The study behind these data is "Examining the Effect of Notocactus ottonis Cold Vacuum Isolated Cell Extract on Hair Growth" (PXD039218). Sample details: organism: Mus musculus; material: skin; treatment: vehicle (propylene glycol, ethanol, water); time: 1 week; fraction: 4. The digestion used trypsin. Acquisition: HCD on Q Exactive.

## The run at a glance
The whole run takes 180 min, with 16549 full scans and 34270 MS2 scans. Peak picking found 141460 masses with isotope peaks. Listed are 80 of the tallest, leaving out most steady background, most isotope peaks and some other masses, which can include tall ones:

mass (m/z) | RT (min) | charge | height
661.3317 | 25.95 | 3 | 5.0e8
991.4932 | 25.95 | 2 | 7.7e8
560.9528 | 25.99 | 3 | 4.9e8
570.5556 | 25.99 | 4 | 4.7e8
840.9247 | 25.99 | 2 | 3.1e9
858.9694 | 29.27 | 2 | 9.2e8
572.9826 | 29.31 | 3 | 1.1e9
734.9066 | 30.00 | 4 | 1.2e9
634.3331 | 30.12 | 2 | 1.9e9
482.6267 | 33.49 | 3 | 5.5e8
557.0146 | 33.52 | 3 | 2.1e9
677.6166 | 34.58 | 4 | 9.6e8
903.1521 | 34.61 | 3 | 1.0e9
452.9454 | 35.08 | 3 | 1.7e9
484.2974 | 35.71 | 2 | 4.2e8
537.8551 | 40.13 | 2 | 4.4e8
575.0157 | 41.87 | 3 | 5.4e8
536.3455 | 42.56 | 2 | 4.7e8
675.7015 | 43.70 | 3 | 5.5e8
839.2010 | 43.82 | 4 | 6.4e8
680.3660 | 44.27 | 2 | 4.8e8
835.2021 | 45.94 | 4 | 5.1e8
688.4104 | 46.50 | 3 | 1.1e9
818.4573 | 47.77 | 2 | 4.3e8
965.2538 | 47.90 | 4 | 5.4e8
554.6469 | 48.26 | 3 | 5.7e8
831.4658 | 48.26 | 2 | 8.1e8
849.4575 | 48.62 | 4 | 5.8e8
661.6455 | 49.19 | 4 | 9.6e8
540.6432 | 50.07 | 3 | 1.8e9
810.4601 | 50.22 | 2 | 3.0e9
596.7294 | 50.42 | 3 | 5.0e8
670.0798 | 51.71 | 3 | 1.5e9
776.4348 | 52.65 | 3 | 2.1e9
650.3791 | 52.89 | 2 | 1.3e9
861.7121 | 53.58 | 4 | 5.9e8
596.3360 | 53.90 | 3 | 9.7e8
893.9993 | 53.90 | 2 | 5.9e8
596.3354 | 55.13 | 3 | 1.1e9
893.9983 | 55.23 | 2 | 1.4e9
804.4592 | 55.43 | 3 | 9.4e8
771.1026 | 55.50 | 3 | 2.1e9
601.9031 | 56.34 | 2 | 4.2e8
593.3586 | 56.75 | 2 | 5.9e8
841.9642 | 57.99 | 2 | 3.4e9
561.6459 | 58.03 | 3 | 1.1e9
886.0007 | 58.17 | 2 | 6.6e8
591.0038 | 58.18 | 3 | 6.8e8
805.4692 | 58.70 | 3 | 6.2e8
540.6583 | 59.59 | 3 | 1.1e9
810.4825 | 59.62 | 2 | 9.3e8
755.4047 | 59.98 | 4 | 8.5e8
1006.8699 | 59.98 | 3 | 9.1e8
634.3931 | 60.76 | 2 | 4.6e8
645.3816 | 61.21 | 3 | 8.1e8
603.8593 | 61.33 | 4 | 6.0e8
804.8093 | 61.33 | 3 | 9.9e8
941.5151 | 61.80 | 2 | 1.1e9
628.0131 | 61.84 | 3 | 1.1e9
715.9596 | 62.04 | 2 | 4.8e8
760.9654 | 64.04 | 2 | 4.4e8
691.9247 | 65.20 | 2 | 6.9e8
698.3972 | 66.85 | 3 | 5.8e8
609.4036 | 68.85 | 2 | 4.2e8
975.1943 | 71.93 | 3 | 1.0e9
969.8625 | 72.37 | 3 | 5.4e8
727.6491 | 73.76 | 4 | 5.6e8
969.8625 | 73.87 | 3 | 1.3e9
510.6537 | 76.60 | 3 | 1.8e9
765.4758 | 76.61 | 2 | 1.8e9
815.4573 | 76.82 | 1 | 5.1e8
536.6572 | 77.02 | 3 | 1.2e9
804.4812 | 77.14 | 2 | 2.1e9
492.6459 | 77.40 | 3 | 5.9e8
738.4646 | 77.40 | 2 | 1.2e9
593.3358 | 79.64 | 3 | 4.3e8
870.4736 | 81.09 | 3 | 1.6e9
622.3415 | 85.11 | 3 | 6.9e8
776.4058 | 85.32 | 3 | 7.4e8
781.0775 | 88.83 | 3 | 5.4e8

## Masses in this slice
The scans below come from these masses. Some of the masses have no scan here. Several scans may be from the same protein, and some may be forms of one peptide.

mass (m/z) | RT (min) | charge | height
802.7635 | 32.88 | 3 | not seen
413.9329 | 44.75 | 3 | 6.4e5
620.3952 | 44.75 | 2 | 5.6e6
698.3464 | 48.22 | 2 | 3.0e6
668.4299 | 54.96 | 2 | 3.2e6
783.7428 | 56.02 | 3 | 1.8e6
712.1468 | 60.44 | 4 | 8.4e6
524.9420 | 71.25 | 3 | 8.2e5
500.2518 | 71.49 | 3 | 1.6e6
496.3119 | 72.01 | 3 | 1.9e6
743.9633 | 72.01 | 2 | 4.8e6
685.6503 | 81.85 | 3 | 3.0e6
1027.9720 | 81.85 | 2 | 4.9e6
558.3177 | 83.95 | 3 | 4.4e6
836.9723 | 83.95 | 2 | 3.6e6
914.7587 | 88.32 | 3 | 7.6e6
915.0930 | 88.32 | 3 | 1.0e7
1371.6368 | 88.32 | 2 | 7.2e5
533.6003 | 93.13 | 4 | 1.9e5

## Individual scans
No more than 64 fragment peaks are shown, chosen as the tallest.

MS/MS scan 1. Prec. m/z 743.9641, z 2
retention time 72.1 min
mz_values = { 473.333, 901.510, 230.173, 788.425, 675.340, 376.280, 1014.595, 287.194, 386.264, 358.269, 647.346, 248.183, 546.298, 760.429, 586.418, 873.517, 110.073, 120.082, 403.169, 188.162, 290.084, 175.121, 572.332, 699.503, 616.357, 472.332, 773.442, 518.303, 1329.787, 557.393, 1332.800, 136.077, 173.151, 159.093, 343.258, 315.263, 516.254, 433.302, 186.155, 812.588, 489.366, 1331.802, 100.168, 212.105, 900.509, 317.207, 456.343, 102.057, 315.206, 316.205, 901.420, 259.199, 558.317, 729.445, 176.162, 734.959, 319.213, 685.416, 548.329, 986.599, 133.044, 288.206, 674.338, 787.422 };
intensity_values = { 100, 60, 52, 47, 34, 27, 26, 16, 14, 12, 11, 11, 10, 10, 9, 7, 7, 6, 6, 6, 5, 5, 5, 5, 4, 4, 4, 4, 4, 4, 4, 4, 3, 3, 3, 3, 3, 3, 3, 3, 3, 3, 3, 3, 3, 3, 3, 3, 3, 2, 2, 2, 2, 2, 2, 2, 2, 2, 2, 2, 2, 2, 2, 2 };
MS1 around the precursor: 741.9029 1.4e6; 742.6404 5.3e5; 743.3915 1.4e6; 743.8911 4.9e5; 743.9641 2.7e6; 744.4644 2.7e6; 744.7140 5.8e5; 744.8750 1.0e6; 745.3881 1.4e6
Assignment: (tmt)-GVC(cam)ELLIPK(tmt) 0.99
From: Myomesin 2 (Myom2, Q14BI5, Mus musculus)
Assigned peaks:
imm. E 102.057
imm. C(cam) 133.044
whole tag 230.173
a1 259.199
b1 287.194
internal C(cam)E 290.084
a2 358.269
y1 376.280
b2 386.264
internal C(cam)EL 403.169
y2 473.333
internal C(cam)ELL 516.254
a3 518.303
b3 546.298
y3 586.418
a4 647.346
b4 675.340
y4 699.503
precursor-H2O^2+ 734.959
a5 760.429
b5 788.425
y5 812.588
a6 873.517
b6 901.510
a7 986.599
b7 1014.595

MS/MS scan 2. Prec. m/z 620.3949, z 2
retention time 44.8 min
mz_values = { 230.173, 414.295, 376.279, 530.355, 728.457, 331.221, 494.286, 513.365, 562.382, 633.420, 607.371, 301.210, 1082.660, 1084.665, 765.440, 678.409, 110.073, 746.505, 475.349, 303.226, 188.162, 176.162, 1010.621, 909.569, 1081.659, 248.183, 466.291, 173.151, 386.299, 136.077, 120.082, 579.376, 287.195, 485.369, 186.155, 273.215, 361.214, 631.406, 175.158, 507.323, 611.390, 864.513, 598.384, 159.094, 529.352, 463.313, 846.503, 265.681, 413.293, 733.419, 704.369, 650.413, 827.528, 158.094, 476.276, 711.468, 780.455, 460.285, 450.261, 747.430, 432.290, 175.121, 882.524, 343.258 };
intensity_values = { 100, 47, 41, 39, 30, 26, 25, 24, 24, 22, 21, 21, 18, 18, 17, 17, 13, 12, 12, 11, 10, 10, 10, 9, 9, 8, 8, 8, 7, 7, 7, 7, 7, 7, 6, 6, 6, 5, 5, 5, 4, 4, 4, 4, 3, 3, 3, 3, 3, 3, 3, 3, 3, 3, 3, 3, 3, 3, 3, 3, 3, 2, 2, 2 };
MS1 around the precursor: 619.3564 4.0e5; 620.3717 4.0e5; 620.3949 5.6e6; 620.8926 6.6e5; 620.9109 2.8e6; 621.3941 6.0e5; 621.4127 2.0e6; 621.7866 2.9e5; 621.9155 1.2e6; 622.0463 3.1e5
Assignment: (tmt)-TYLASVK(tmt) 0.99
From: Myc box-dependent-interacting protein 1 (Bin1, O08539, Mus musculus)
Assigned peaks:
imm. Y 136.077
whole tag 230.173
a1 303.226
b1 331.221
y1 376.279
a2 466.291
y2 475.349
b2-H2O 476.276
b2 494.286
y3 562.382
a3 579.376
b3 607.371
precursor-H2O^2+ 611.390
y4 633.420
a4 650.413
b4 678.409
y5 746.505
b5-H2O 747.430
b5 765.440
b6-H2O 846.503
b6 864.513
y6 909.569
Further peaks fit a co-eluting peptide: (tmt)-ALVPTPGK(tmt) (2+), giving b2 414.295, b3 513.365, y3 530.355, y4 631.406, b5 711.468, y5 728.457, y6 827.528

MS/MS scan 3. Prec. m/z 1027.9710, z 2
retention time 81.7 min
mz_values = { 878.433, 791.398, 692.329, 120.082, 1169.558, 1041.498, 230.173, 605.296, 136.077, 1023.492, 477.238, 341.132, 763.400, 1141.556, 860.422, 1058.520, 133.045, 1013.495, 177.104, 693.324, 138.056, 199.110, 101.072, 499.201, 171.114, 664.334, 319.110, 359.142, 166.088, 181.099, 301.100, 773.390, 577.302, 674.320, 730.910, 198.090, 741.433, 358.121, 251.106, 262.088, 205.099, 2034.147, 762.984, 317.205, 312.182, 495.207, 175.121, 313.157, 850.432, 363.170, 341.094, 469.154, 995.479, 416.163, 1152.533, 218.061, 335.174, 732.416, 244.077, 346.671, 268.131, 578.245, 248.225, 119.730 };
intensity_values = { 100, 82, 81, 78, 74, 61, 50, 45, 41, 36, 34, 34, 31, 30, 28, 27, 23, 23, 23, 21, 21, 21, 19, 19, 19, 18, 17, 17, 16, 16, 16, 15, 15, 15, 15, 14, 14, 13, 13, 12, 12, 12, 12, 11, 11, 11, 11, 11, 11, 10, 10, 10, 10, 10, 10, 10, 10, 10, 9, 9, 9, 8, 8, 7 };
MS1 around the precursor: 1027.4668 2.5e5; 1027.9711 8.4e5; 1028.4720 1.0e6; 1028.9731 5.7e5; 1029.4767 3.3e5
Assignment: (tmt)-SC(cam)QSVSYQPTC(cam)GTGFF 0.99
From: Keratin-associated protein 14 (Krtap14, O08640, Mus musculus) (or a close relative)
Assigned peaks:
imm. Q 101.072
imm. F 120.082
imm. C(cam) 133.045
imm. Y 136.077
y1 166.088
internal PT-CO 171.114
internal GF-CO 177.104
internal PT-H2O 181.099
internal PT 199.110
internal GF 205.099
internal C(cam)G 218.061
whole tag 230.173
internal TC(cam)-H2O 244.077
internal SY 251.106
internal TC(cam) 262.088
internal TC(cam)G-H2O 301.100
y2 313.157
b1 317.205
internal TC(cam)G 319.110
internal PTC(cam)-H2O 341.132
internal PTC(cam) 359.142
internal GTGF 363.170
internal PTC(cam)G 416.163
b2 477.238
a3 577.302
b3 605.296
a4 664.334
b4-H2O 674.320
b4 692.329
a5 763.400
b5-H2O 773.390
b5 791.398
a6 850.432
b6-H2O 860.422
b6 878.433
a7 1013.495
b7-H2O 1023.492
b7 1041.498
a8 1141.556
b8-NH3 1152.533
b8 1169.558

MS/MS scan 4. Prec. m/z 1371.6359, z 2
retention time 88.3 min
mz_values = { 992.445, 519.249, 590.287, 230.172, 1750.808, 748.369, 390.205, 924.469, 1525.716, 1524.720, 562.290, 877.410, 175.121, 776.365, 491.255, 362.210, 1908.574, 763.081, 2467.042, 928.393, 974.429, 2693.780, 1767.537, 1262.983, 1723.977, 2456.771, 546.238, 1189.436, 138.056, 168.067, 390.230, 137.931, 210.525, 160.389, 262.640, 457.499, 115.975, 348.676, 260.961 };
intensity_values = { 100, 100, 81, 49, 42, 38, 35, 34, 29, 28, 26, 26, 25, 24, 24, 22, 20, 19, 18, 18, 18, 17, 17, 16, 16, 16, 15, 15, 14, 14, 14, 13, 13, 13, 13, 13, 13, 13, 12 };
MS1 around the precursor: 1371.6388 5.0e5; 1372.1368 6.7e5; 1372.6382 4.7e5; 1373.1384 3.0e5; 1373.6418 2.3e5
Assignment: (tmt)-C(cam)EAWTDPEPGPAYDLTFC(cam)EVR 0.90
From: Myomesin 2 (Myom2, Q14BI5, Mus musculus)
Assigned peaks:
y1 175.121
whole tag 230.172
a1 362.210
b1 390.205
a2 491.255
b2 519.249
y4-NH3 546.238
a3 562.290
b3 590.287
a4 748.369
b4 776.365
b5 877.410
y7 924.469
b6-H2O 974.429
b6 992.445
y13 1524.720
y13 M+1 1525.716
y15 1750.808

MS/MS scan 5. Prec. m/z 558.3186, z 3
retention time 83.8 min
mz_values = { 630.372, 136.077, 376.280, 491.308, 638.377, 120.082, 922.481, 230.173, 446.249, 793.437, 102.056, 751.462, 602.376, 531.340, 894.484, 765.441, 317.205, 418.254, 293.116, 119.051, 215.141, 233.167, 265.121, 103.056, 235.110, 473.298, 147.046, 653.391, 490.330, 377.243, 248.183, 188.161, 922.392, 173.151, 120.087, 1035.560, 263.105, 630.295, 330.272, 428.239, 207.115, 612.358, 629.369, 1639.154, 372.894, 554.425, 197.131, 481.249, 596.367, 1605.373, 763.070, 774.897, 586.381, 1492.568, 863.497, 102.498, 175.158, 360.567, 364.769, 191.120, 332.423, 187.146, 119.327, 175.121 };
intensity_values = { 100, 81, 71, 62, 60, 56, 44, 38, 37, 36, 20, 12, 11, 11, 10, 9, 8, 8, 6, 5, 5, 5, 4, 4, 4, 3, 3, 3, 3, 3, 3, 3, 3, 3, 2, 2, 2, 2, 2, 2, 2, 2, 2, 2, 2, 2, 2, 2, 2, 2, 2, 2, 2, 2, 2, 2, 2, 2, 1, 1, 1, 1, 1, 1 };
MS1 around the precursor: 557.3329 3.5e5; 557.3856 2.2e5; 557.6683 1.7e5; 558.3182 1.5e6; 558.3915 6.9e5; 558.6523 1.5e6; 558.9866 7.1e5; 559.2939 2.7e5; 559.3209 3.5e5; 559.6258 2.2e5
Assignment: (tmt)-SELAYEIFDK(tmt) 0.99
From: Myomesin 2 (Myom2, Q14BI5, Mus musculus)
Assigned peaks:
imm. E 102.056
imm. F 120.082
imm. Y 136.077
internal AY-CO 207.115
whole tag 230.173
internal AY 235.110
internal FD 263.105
internal YE-CO 265.121
internal YE 293.116
b1 317.205
y1 376.280
a2 418.254
b2-H2O 428.239
b2 446.249
y2-H2O 473.298
y2 491.308
a3 531.340
a4 602.376
b4-H2O 612.358
b4 630.372
y3 638.377
y4 751.462
a5 765.441
b5 793.437
a6 894.484
b6 922.481
b7 1035.560

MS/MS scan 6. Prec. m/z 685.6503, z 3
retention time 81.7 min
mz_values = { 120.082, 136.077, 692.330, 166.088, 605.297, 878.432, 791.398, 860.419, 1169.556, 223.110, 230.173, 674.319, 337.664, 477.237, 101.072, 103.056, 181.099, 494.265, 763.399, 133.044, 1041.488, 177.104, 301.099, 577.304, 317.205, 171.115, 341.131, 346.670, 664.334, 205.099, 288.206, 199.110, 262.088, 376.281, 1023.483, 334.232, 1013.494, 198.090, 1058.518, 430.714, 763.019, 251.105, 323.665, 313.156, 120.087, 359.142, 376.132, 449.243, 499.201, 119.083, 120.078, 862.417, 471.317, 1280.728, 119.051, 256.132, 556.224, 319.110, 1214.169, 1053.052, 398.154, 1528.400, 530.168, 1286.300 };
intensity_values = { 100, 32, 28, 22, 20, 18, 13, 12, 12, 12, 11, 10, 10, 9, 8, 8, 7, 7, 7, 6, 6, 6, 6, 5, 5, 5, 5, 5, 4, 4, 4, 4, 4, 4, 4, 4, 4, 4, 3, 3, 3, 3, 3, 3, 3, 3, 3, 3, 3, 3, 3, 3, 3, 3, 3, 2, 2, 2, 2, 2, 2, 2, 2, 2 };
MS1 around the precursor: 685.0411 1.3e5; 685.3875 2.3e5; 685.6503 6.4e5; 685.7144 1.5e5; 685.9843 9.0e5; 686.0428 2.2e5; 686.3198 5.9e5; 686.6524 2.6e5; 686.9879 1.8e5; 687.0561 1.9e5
Same neutral mass as scan 3, at another charge and at about the same time. Recurring here: that scan's b3, b4, b5, b6, b7, b8, y1 and y2.
Assignment: (tmt)-SC(cam)QSVSYQPTC(cam)GTGFF 0.99
From: Keratin-associated protein 14 (Krtap14, O08640, Mus musculus) (or a close relative)
Assigned peaks:
imm. Q 101.072
imm. F 120.082
imm. C(cam) 133.044
imm. Y 136.077
y1 166.088
internal PT-CO 171.115
internal GF-CO 177.104
internal PT-H2O 181.099
internal PT 199.110
internal GF 205.099
internal SY-CO 223.110
whole tag 230.173
internal SY 251.105
internal TC(cam) 262.088
internal TC(cam)G-H2O 301.099
y2 313.156
b1 317.205
internal TC(cam)G 319.110
internal PTC(cam)-H2O 341.131
internal PTC(cam) 359.142
internal C(cam)QS 376.132
a2 449.243
b2 477.237
a3 577.304
b3 605.297
a4 664.334
b4-H2O 674.319
b4 692.330
a5 763.399
b5 791.398
b6-H2O 860.419
b6 878.432
a7 1013.494
b7-H2O 1023.483
b7 1041.488
b8 1169.556

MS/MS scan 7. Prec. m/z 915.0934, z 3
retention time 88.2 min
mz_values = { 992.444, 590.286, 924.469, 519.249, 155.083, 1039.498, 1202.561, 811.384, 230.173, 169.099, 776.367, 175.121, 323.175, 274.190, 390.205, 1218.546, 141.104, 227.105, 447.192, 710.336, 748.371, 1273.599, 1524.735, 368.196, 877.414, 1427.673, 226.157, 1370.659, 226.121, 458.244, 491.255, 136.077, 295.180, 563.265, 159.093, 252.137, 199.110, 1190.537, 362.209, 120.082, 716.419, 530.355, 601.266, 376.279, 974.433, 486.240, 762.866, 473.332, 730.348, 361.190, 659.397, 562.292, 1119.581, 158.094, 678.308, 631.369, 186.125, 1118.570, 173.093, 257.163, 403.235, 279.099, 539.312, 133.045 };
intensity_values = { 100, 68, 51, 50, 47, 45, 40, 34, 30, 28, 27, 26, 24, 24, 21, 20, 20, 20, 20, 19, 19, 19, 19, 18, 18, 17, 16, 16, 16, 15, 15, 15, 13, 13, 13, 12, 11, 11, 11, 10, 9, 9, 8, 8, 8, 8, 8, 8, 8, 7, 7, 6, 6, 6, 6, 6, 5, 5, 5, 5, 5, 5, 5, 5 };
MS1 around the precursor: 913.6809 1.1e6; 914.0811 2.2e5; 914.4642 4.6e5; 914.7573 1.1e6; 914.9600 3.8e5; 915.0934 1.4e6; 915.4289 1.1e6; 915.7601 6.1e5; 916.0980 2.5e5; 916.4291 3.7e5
Assignment: (tmt)-C(cam)EAWTDPEPGPAYDLTFC(cam)EVR picked at isotope +1 0.99
From: Myomesin 2 (Myom2, Q14BI5, Mus musculus)
Assigned peaks:
imm. F 120.082
imm. C(cam) 133.045
imm. Y 136.077
internal PA-CO 141.104
internal PG 155.083
y1-NH3 158.094
imm. W 159.093
internal PA 169.099
y1 175.121
internal PE-CO 199.110
internal GPA 226.121
internal PE 227.105
whole tag 230.173
internal PGP 252.137
y2-NH3 257.163
y2 274.190
internal YD 279.099
internal PGPA 323.175
a1 362.209
b1 390.205
y3 403.235
internal PAYD 447.192
internal PGPAY 486.240
a2 491.255
b2 519.249
a3 562.292
y4 563.265
b3 590.286
internal PGPAYD 601.266
y5 710.336
a4 748.371
y13^2+ 762.866
b4 776.367
y6 811.384
b5 877.414
y7 924.469
b6-H2O 974.433
b6 992.444
y8 1039.498
y9 1202.561
b8 1218.546
y10 1273.599
y11 1370.659
y12 1427.673
y13 1524.735

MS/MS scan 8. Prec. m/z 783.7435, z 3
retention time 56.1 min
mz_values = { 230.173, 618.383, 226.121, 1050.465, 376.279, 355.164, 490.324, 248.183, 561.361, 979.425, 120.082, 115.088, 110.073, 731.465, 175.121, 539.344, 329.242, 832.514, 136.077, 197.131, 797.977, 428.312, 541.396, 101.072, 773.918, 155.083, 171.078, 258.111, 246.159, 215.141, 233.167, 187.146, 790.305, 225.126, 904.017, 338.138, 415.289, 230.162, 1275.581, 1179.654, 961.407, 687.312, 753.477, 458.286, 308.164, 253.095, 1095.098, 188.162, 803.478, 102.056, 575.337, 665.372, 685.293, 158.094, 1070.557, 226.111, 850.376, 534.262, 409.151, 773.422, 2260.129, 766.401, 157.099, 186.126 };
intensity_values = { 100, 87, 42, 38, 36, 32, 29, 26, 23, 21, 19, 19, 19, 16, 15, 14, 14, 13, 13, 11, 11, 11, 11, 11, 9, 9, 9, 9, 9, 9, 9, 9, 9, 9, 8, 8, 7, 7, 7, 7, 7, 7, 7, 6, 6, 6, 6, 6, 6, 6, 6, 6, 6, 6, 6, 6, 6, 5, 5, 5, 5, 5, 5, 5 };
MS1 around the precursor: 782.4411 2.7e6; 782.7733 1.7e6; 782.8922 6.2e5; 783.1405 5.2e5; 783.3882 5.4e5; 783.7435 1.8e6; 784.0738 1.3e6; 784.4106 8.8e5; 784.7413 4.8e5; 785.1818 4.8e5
Assignment: LFSSHDYEAPQEITLGANK(tmt) 0.99
From: Peptidyl-prolyl cis-trans isomerase FKBP10 (Fkbp10, Q61576, Mus musculus)
Assigned peaks:
imm. Q 101.072
imm. E 102.056
imm. H 110.073
imm. F 120.082
imm. Y 136.077
whole tag 230.173
a2 233.167
internal PQE 355.164
y1 376.279
y2 490.324
y3 561.361
y4 618.383
b6 687.312
y5 731.465
y6 832.514
b7 850.376
b8-H2O 961.407
b8 979.425
b9 1050.465
b11 1275.581

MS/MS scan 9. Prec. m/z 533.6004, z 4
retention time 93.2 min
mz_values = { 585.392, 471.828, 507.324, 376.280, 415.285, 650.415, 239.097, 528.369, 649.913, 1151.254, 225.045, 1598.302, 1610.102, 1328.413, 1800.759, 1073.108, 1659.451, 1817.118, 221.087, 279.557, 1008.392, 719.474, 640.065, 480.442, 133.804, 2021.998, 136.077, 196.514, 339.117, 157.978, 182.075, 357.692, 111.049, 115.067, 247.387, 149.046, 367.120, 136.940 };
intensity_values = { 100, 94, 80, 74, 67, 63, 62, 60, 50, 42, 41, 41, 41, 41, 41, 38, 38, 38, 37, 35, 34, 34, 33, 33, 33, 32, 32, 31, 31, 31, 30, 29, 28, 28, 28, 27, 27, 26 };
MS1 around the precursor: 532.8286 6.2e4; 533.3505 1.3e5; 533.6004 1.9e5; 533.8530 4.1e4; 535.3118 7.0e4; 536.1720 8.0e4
Assignment: (tmt)-K(tmt)ELIINEILVMK(tmt) picked at isotope +1 0.99
From: Serine/threonine-protein kinase PAK 2 (Pak2, Q8CIN4, Mus musculus)
Assigned peaks:
y1 376.280
b3^2+ 415.285
b4^2+ 471.828
y2 507.324
b5^2+ 528.369
b6^2+ 585.392
b7^2+ 649.913
b7^2+ M+1 650.415
y4 719.474

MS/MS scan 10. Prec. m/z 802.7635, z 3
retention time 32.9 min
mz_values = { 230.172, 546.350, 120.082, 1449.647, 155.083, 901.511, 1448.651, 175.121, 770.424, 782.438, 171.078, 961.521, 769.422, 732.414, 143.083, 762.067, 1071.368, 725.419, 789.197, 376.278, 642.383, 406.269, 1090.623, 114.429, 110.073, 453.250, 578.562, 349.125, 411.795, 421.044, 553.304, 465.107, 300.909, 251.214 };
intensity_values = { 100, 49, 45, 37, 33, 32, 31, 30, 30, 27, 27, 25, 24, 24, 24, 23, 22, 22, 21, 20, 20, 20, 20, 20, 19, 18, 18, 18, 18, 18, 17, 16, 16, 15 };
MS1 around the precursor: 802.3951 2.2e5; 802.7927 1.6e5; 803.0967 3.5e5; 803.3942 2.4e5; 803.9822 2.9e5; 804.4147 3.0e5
Assignment: unidentified

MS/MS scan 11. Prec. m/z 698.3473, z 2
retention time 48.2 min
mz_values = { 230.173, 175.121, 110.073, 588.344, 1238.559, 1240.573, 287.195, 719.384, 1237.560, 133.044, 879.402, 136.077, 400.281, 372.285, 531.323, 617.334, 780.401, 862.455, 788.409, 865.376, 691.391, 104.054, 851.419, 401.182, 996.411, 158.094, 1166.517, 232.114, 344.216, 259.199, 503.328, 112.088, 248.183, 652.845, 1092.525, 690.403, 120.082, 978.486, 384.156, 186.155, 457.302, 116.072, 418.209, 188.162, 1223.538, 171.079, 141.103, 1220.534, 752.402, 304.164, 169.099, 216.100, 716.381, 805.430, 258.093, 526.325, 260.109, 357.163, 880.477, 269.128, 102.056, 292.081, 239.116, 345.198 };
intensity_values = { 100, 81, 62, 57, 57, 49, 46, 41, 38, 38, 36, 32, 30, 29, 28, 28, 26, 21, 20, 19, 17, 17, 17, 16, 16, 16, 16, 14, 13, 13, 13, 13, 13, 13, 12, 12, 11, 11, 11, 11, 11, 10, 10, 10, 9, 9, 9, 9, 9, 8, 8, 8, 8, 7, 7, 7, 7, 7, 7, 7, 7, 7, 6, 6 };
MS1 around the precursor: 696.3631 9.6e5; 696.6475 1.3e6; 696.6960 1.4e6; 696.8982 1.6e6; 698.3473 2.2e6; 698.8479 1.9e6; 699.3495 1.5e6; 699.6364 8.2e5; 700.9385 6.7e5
Assignment: (tmt)-GLMGMC(cam)VNER 0.99
From: Peptidyl-prolyl cis-trans isomerase FKBP10 (Fkbp10, Q61576, Mus musculus)
Assigned peaks:
imm. E 102.056
imm. M 104.054
imm. R-NH3 112.088
imm. C(cam) 133.044
y1-NH3 158.094
y1 175.121
whole tag 230.173
a1 259.199
b1 287.195
y2 304.164
a2 372.285
b2 400.281
y3-NH3 401.182
y3 418.209
a3 503.328
b3 531.323
b4 588.344
a5 691.391
b5 719.384
y7 865.376
b7 978.486
y8 996.411
b8 1092.525

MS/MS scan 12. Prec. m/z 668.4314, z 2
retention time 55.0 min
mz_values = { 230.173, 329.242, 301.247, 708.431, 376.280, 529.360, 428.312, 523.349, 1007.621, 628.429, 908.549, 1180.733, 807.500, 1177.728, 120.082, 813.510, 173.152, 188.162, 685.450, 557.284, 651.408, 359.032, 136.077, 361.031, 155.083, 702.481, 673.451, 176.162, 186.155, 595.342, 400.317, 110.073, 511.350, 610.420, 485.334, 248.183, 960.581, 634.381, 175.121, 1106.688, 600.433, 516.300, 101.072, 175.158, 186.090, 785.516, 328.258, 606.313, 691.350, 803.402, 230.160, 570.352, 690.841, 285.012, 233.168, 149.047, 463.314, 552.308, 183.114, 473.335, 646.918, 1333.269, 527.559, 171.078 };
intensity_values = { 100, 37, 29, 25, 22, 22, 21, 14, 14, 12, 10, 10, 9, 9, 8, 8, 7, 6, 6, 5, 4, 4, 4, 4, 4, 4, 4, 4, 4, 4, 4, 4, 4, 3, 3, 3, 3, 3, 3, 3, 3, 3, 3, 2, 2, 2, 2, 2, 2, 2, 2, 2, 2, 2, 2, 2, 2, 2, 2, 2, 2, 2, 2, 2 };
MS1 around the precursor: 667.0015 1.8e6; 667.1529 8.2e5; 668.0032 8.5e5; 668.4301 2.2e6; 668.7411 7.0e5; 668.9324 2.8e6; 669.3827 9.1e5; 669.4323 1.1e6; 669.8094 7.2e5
Assignment: (tmt)-VVTVGQFK(tmt) 0.99
From: Vacuolar protein sorting-associated protein 29 (Vps29, Q9QZ88, Mus musculus)
Assigned peaks:
imm. Q 101.072
imm. F 120.082
internal GQ 186.090
whole tag 230.173
a1 301.247
b1 329.242
y1 376.280
a2 400.317
b2 428.312
b3-H2O 511.350
y2 523.349
b3 529.360
a4 600.433
b4-H2O 610.420
b4 628.429
y3-NH3 634.381
y3 651.408
b5 685.450
y4 708.431
a6 785.516
y5 807.500
b6 813.510
y6 908.549
b7 960.581
y7 1007.621

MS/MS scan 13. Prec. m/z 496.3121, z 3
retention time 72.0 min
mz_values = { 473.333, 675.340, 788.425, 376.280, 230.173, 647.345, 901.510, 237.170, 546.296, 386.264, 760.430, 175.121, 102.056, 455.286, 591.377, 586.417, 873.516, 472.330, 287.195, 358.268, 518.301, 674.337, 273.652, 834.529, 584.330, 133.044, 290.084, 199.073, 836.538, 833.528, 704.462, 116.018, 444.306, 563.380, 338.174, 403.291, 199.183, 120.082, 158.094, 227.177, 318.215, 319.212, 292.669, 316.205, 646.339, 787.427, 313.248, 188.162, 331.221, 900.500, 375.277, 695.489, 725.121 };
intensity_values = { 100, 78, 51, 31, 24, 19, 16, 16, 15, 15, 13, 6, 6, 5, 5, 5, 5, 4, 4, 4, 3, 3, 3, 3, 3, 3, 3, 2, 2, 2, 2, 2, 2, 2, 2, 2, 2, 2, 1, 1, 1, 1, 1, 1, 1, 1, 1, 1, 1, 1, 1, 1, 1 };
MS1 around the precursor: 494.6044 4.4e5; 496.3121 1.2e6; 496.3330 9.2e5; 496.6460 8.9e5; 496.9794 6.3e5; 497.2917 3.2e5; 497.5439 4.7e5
Same neutral mass as scan 1, at another charge and at about the same time. Recurring here: scan 1's b2, b3, b4, b5, b6, y1, y2 and y3.
Assignment: (tmt)-GVC(cam)ELLIPK(tmt) 0.99
From: Myomesin 2 (Myom2, Q14BI5, Mus musculus)
Assigned peaks:
imm. E 102.056
imm. C(cam) 133.044
internal LL-CO 199.183
internal LL 227.177
whole tag 230.173
y2^2+ 237.170
b1 287.195
internal C(cam)E 290.084
a2 358.268
y1 376.280
b2 386.264
y2 473.333
a3 518.301
b3 546.296
y3 586.417
a4 647.345
b4 675.340
a5 760.430
b5 788.425
a6 873.516
b6 901.510

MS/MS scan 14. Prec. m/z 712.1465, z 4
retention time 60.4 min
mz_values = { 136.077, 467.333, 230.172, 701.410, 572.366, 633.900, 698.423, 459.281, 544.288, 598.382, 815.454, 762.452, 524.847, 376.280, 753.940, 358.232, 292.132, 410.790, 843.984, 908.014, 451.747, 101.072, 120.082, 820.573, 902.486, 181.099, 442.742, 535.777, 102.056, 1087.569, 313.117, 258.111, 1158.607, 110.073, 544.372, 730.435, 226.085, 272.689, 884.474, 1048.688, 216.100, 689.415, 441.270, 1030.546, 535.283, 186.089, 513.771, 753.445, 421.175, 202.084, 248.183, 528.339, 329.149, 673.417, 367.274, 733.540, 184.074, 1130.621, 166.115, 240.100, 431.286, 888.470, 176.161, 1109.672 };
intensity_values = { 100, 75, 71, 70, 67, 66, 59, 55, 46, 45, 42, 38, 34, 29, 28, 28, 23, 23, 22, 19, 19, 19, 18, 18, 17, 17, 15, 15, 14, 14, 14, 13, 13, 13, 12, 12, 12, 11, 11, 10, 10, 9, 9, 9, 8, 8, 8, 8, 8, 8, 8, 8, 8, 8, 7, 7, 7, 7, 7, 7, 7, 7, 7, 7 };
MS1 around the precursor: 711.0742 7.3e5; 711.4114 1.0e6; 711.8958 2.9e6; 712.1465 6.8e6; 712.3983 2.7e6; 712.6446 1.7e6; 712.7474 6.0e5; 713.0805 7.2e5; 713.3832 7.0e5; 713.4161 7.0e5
Assignment: (tmt)-QTIENSQGAYQEAFDISK(tmt)K(tmt) picked at isotope +1 0.90
Assigned peaks:
imm. Q 101.072
imm. E 102.056
imm. F 120.082
imm. Y 136.077
internal NS-H2O 184.074
internal QG 186.089
internal NS 202.084
internal SQ 216.100
whole tag 230.172
internal QE-H2O 240.100
internal QE 258.111
internal YQ 292.132
internal QEA 329.149
b1 358.232
y2^2+ 367.274
y1 376.280
y3^2+ 410.790
internal YQE 421.175
a2 431.286
b2-H2O 441.270
b2 459.281
y4^2+ 467.333
y5^2+ 524.847
a3 544.372
b3 572.366
y6^2+ 598.382
y7^2+ 633.900
a4 673.417
y8-H2O^2+ 689.415
y8^2+ 698.423
b4 701.410
y2 733.540
y9-H2O^2+ 753.445
y9-NH3^2+ 753.940
y9^2+ 762.452
b5 815.454
y3 820.573
y10^2+ 843.984
b6-H2O 884.474
b6 902.486
y12^2+ 908.014
b7 1030.546
y5 1048.688
b8 1087.569
b9 1158.607

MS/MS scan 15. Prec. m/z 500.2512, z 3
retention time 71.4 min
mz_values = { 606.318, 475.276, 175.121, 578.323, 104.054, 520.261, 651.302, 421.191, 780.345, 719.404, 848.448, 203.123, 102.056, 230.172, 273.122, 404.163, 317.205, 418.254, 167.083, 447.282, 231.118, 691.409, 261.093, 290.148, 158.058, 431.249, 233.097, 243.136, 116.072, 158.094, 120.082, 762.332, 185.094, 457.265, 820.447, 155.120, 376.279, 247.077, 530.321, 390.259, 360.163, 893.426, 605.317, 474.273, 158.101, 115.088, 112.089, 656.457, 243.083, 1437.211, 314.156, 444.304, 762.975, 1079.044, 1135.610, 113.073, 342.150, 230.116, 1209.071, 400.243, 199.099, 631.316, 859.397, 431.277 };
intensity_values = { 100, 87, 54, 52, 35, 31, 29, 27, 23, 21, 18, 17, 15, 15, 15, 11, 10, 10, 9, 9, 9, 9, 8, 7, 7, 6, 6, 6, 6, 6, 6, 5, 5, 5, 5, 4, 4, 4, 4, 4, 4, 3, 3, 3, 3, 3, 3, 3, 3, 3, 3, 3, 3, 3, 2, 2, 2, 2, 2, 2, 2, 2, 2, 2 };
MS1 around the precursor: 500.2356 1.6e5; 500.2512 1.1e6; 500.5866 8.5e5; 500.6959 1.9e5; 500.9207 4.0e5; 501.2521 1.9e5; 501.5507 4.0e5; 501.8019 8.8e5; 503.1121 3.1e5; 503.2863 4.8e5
Assignment: (tmt)-STGMIEMVMDR 0.99
From: Myomesin 2 (Myom2, Q14BI5, Mus musculus)
Assigned peaks:
imm. E 102.056
imm. M 104.054
imm. R-NH3 112.089
y1-NH3 158.094
y1 175.121
internal MV-CO 203.123
whole tag 230.172
internal MV 231.118
internal EM-CO 233.097
internal EM-H2O 243.083
internal IE 243.136
internal MD 247.077
internal EM 261.093
y2-NH3 273.122
y2 290.148
b1 317.205
internal EMV-H2O 342.150
internal EMV 360.163
a2 390.259
b2-H2O 400.243
y3-NH3 404.163
b2 418.254
y3 421.191
a3 447.282
b3-H2O 457.265
b3 475.276
y4 520.261
a4 578.323
b4 606.318
y5 651.302
a5 691.409
b5 719.404
y6-H2O 762.332
y6 780.345
a6 820.447
b6 848.448
y7 893.426

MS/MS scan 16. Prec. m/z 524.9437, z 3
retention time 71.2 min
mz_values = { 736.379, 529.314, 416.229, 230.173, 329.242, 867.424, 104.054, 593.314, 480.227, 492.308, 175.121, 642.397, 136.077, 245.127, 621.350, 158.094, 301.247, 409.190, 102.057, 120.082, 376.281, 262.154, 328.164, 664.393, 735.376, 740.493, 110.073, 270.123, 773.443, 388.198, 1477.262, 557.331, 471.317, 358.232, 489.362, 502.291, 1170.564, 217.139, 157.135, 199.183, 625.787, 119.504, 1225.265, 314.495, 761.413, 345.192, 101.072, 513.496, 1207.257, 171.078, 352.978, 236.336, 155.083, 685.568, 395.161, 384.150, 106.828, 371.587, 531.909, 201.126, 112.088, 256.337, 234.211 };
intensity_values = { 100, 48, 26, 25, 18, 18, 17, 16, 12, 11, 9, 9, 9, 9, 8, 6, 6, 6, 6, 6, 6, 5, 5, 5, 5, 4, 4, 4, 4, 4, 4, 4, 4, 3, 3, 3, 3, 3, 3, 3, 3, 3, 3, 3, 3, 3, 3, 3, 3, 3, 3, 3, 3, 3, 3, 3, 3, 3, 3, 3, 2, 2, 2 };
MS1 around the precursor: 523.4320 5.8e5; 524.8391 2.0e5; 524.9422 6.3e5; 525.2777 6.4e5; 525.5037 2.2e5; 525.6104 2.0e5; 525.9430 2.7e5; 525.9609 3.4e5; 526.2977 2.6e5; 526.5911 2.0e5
Assignment: (tmt)-VYEDMILAM(ox)SR 0.99
From: Myomesin 2 (Myom2, Q14BI5, Mus musculus)
Assigned peaks:
imm. E 102.057
imm. M 104.054
imm. R-NH3 112.088
imm. Y 136.077
y1-NH3 158.094
y1 175.121
whole tag 230.173
y2-NH3 245.127
y2 262.154
a1 301.247
b1 329.242
y6-NH3^2+ 345.192
y3 409.190
y4-CH4SO 416.229
y4 480.227
b2 492.308
y5-CH4SO 529.314
y5 593.314
b3 621.350
y6-CH4SO 642.397
b4 736.379
y7-CH4SO 773.443
b5 867.424

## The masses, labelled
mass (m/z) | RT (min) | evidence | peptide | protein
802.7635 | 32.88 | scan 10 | unknown | -
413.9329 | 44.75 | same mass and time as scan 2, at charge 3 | (tmt)-TYLASVK(tmt) | Bin1
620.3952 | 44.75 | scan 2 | (tmt)-TYLASVK(tmt) | Bin1
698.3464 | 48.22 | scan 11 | (tmt)-GLMGMC(cam)VNER | Fkbp10
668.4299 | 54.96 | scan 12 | (tmt)-VVTVGQFK(tmt) | Vps29
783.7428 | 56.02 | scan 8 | LFSSHDYEAPQEITLGANK(tmt) | Fkbp10
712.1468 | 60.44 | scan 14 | (tmt)-QTIENSQGAYQEAFDISK(tmt)K(tmt) picked at isotope +1 | -
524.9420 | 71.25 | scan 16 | (tmt)-VYEDMILAM(ox)SR | Myom2
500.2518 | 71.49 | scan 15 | (tmt)-STGMIEMVMDR | Myom2
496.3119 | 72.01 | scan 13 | (tmt)-GVC(cam)ELLIPK(tmt) | Myom2
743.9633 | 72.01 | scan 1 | (tmt)-GVC(cam)ELLIPK(tmt) | Myom2
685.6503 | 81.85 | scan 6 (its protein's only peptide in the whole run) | (tmt)-SC(cam)QSVSYQPTC(cam)GTGFF | Krtap14 (or a close relative) (rests on one peptide)
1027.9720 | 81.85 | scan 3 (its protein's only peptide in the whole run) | (tmt)-SC(cam)QSVSYQPTC(cam)GTGFF | Krtap14 (or a close relative) (rests on one peptide)
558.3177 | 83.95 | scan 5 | (tmt)-SELAYEIFDK(tmt) | Myom2
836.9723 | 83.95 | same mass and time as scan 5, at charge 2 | (tmt)-SELAYEIFDK(tmt) | Myom2
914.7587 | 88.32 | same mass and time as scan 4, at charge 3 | (tmt)-C(cam)EAWTDPEPGPAYDLTFC(cam)EVR | Myom2
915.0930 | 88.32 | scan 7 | (tmt)-C(cam)EAWTDPEPGPAYDLTFC(cam)EVR picked at isotope +1 | Myom2
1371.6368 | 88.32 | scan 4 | (tmt)-C(cam)EAWTDPEPGPAYDLTFC(cam)EVR | Myom2
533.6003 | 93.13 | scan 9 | (tmt)-K(tmt)ELIINEILVMK(tmt) picked at isotope +1 | Pak2

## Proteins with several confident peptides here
- Scans 1, 4, 5, 7, 13, 15 and 16: 5 peptides of Myomesin 2 (Myom2, Q14BI5, Mus musculus). These scans cover residues 805-825, 1020-1029, 1069-1079, 1181-1189 and 1219-1229 of its 1463 residues.
- Scans 8 and 11: 2 peptides of Peptidyl-prolyl cis-trans isomerase FKBP10 (Fkbp10, Q61576, Mus musculus). These scans cover residues 104-113 and 415-433 of its 581 residues.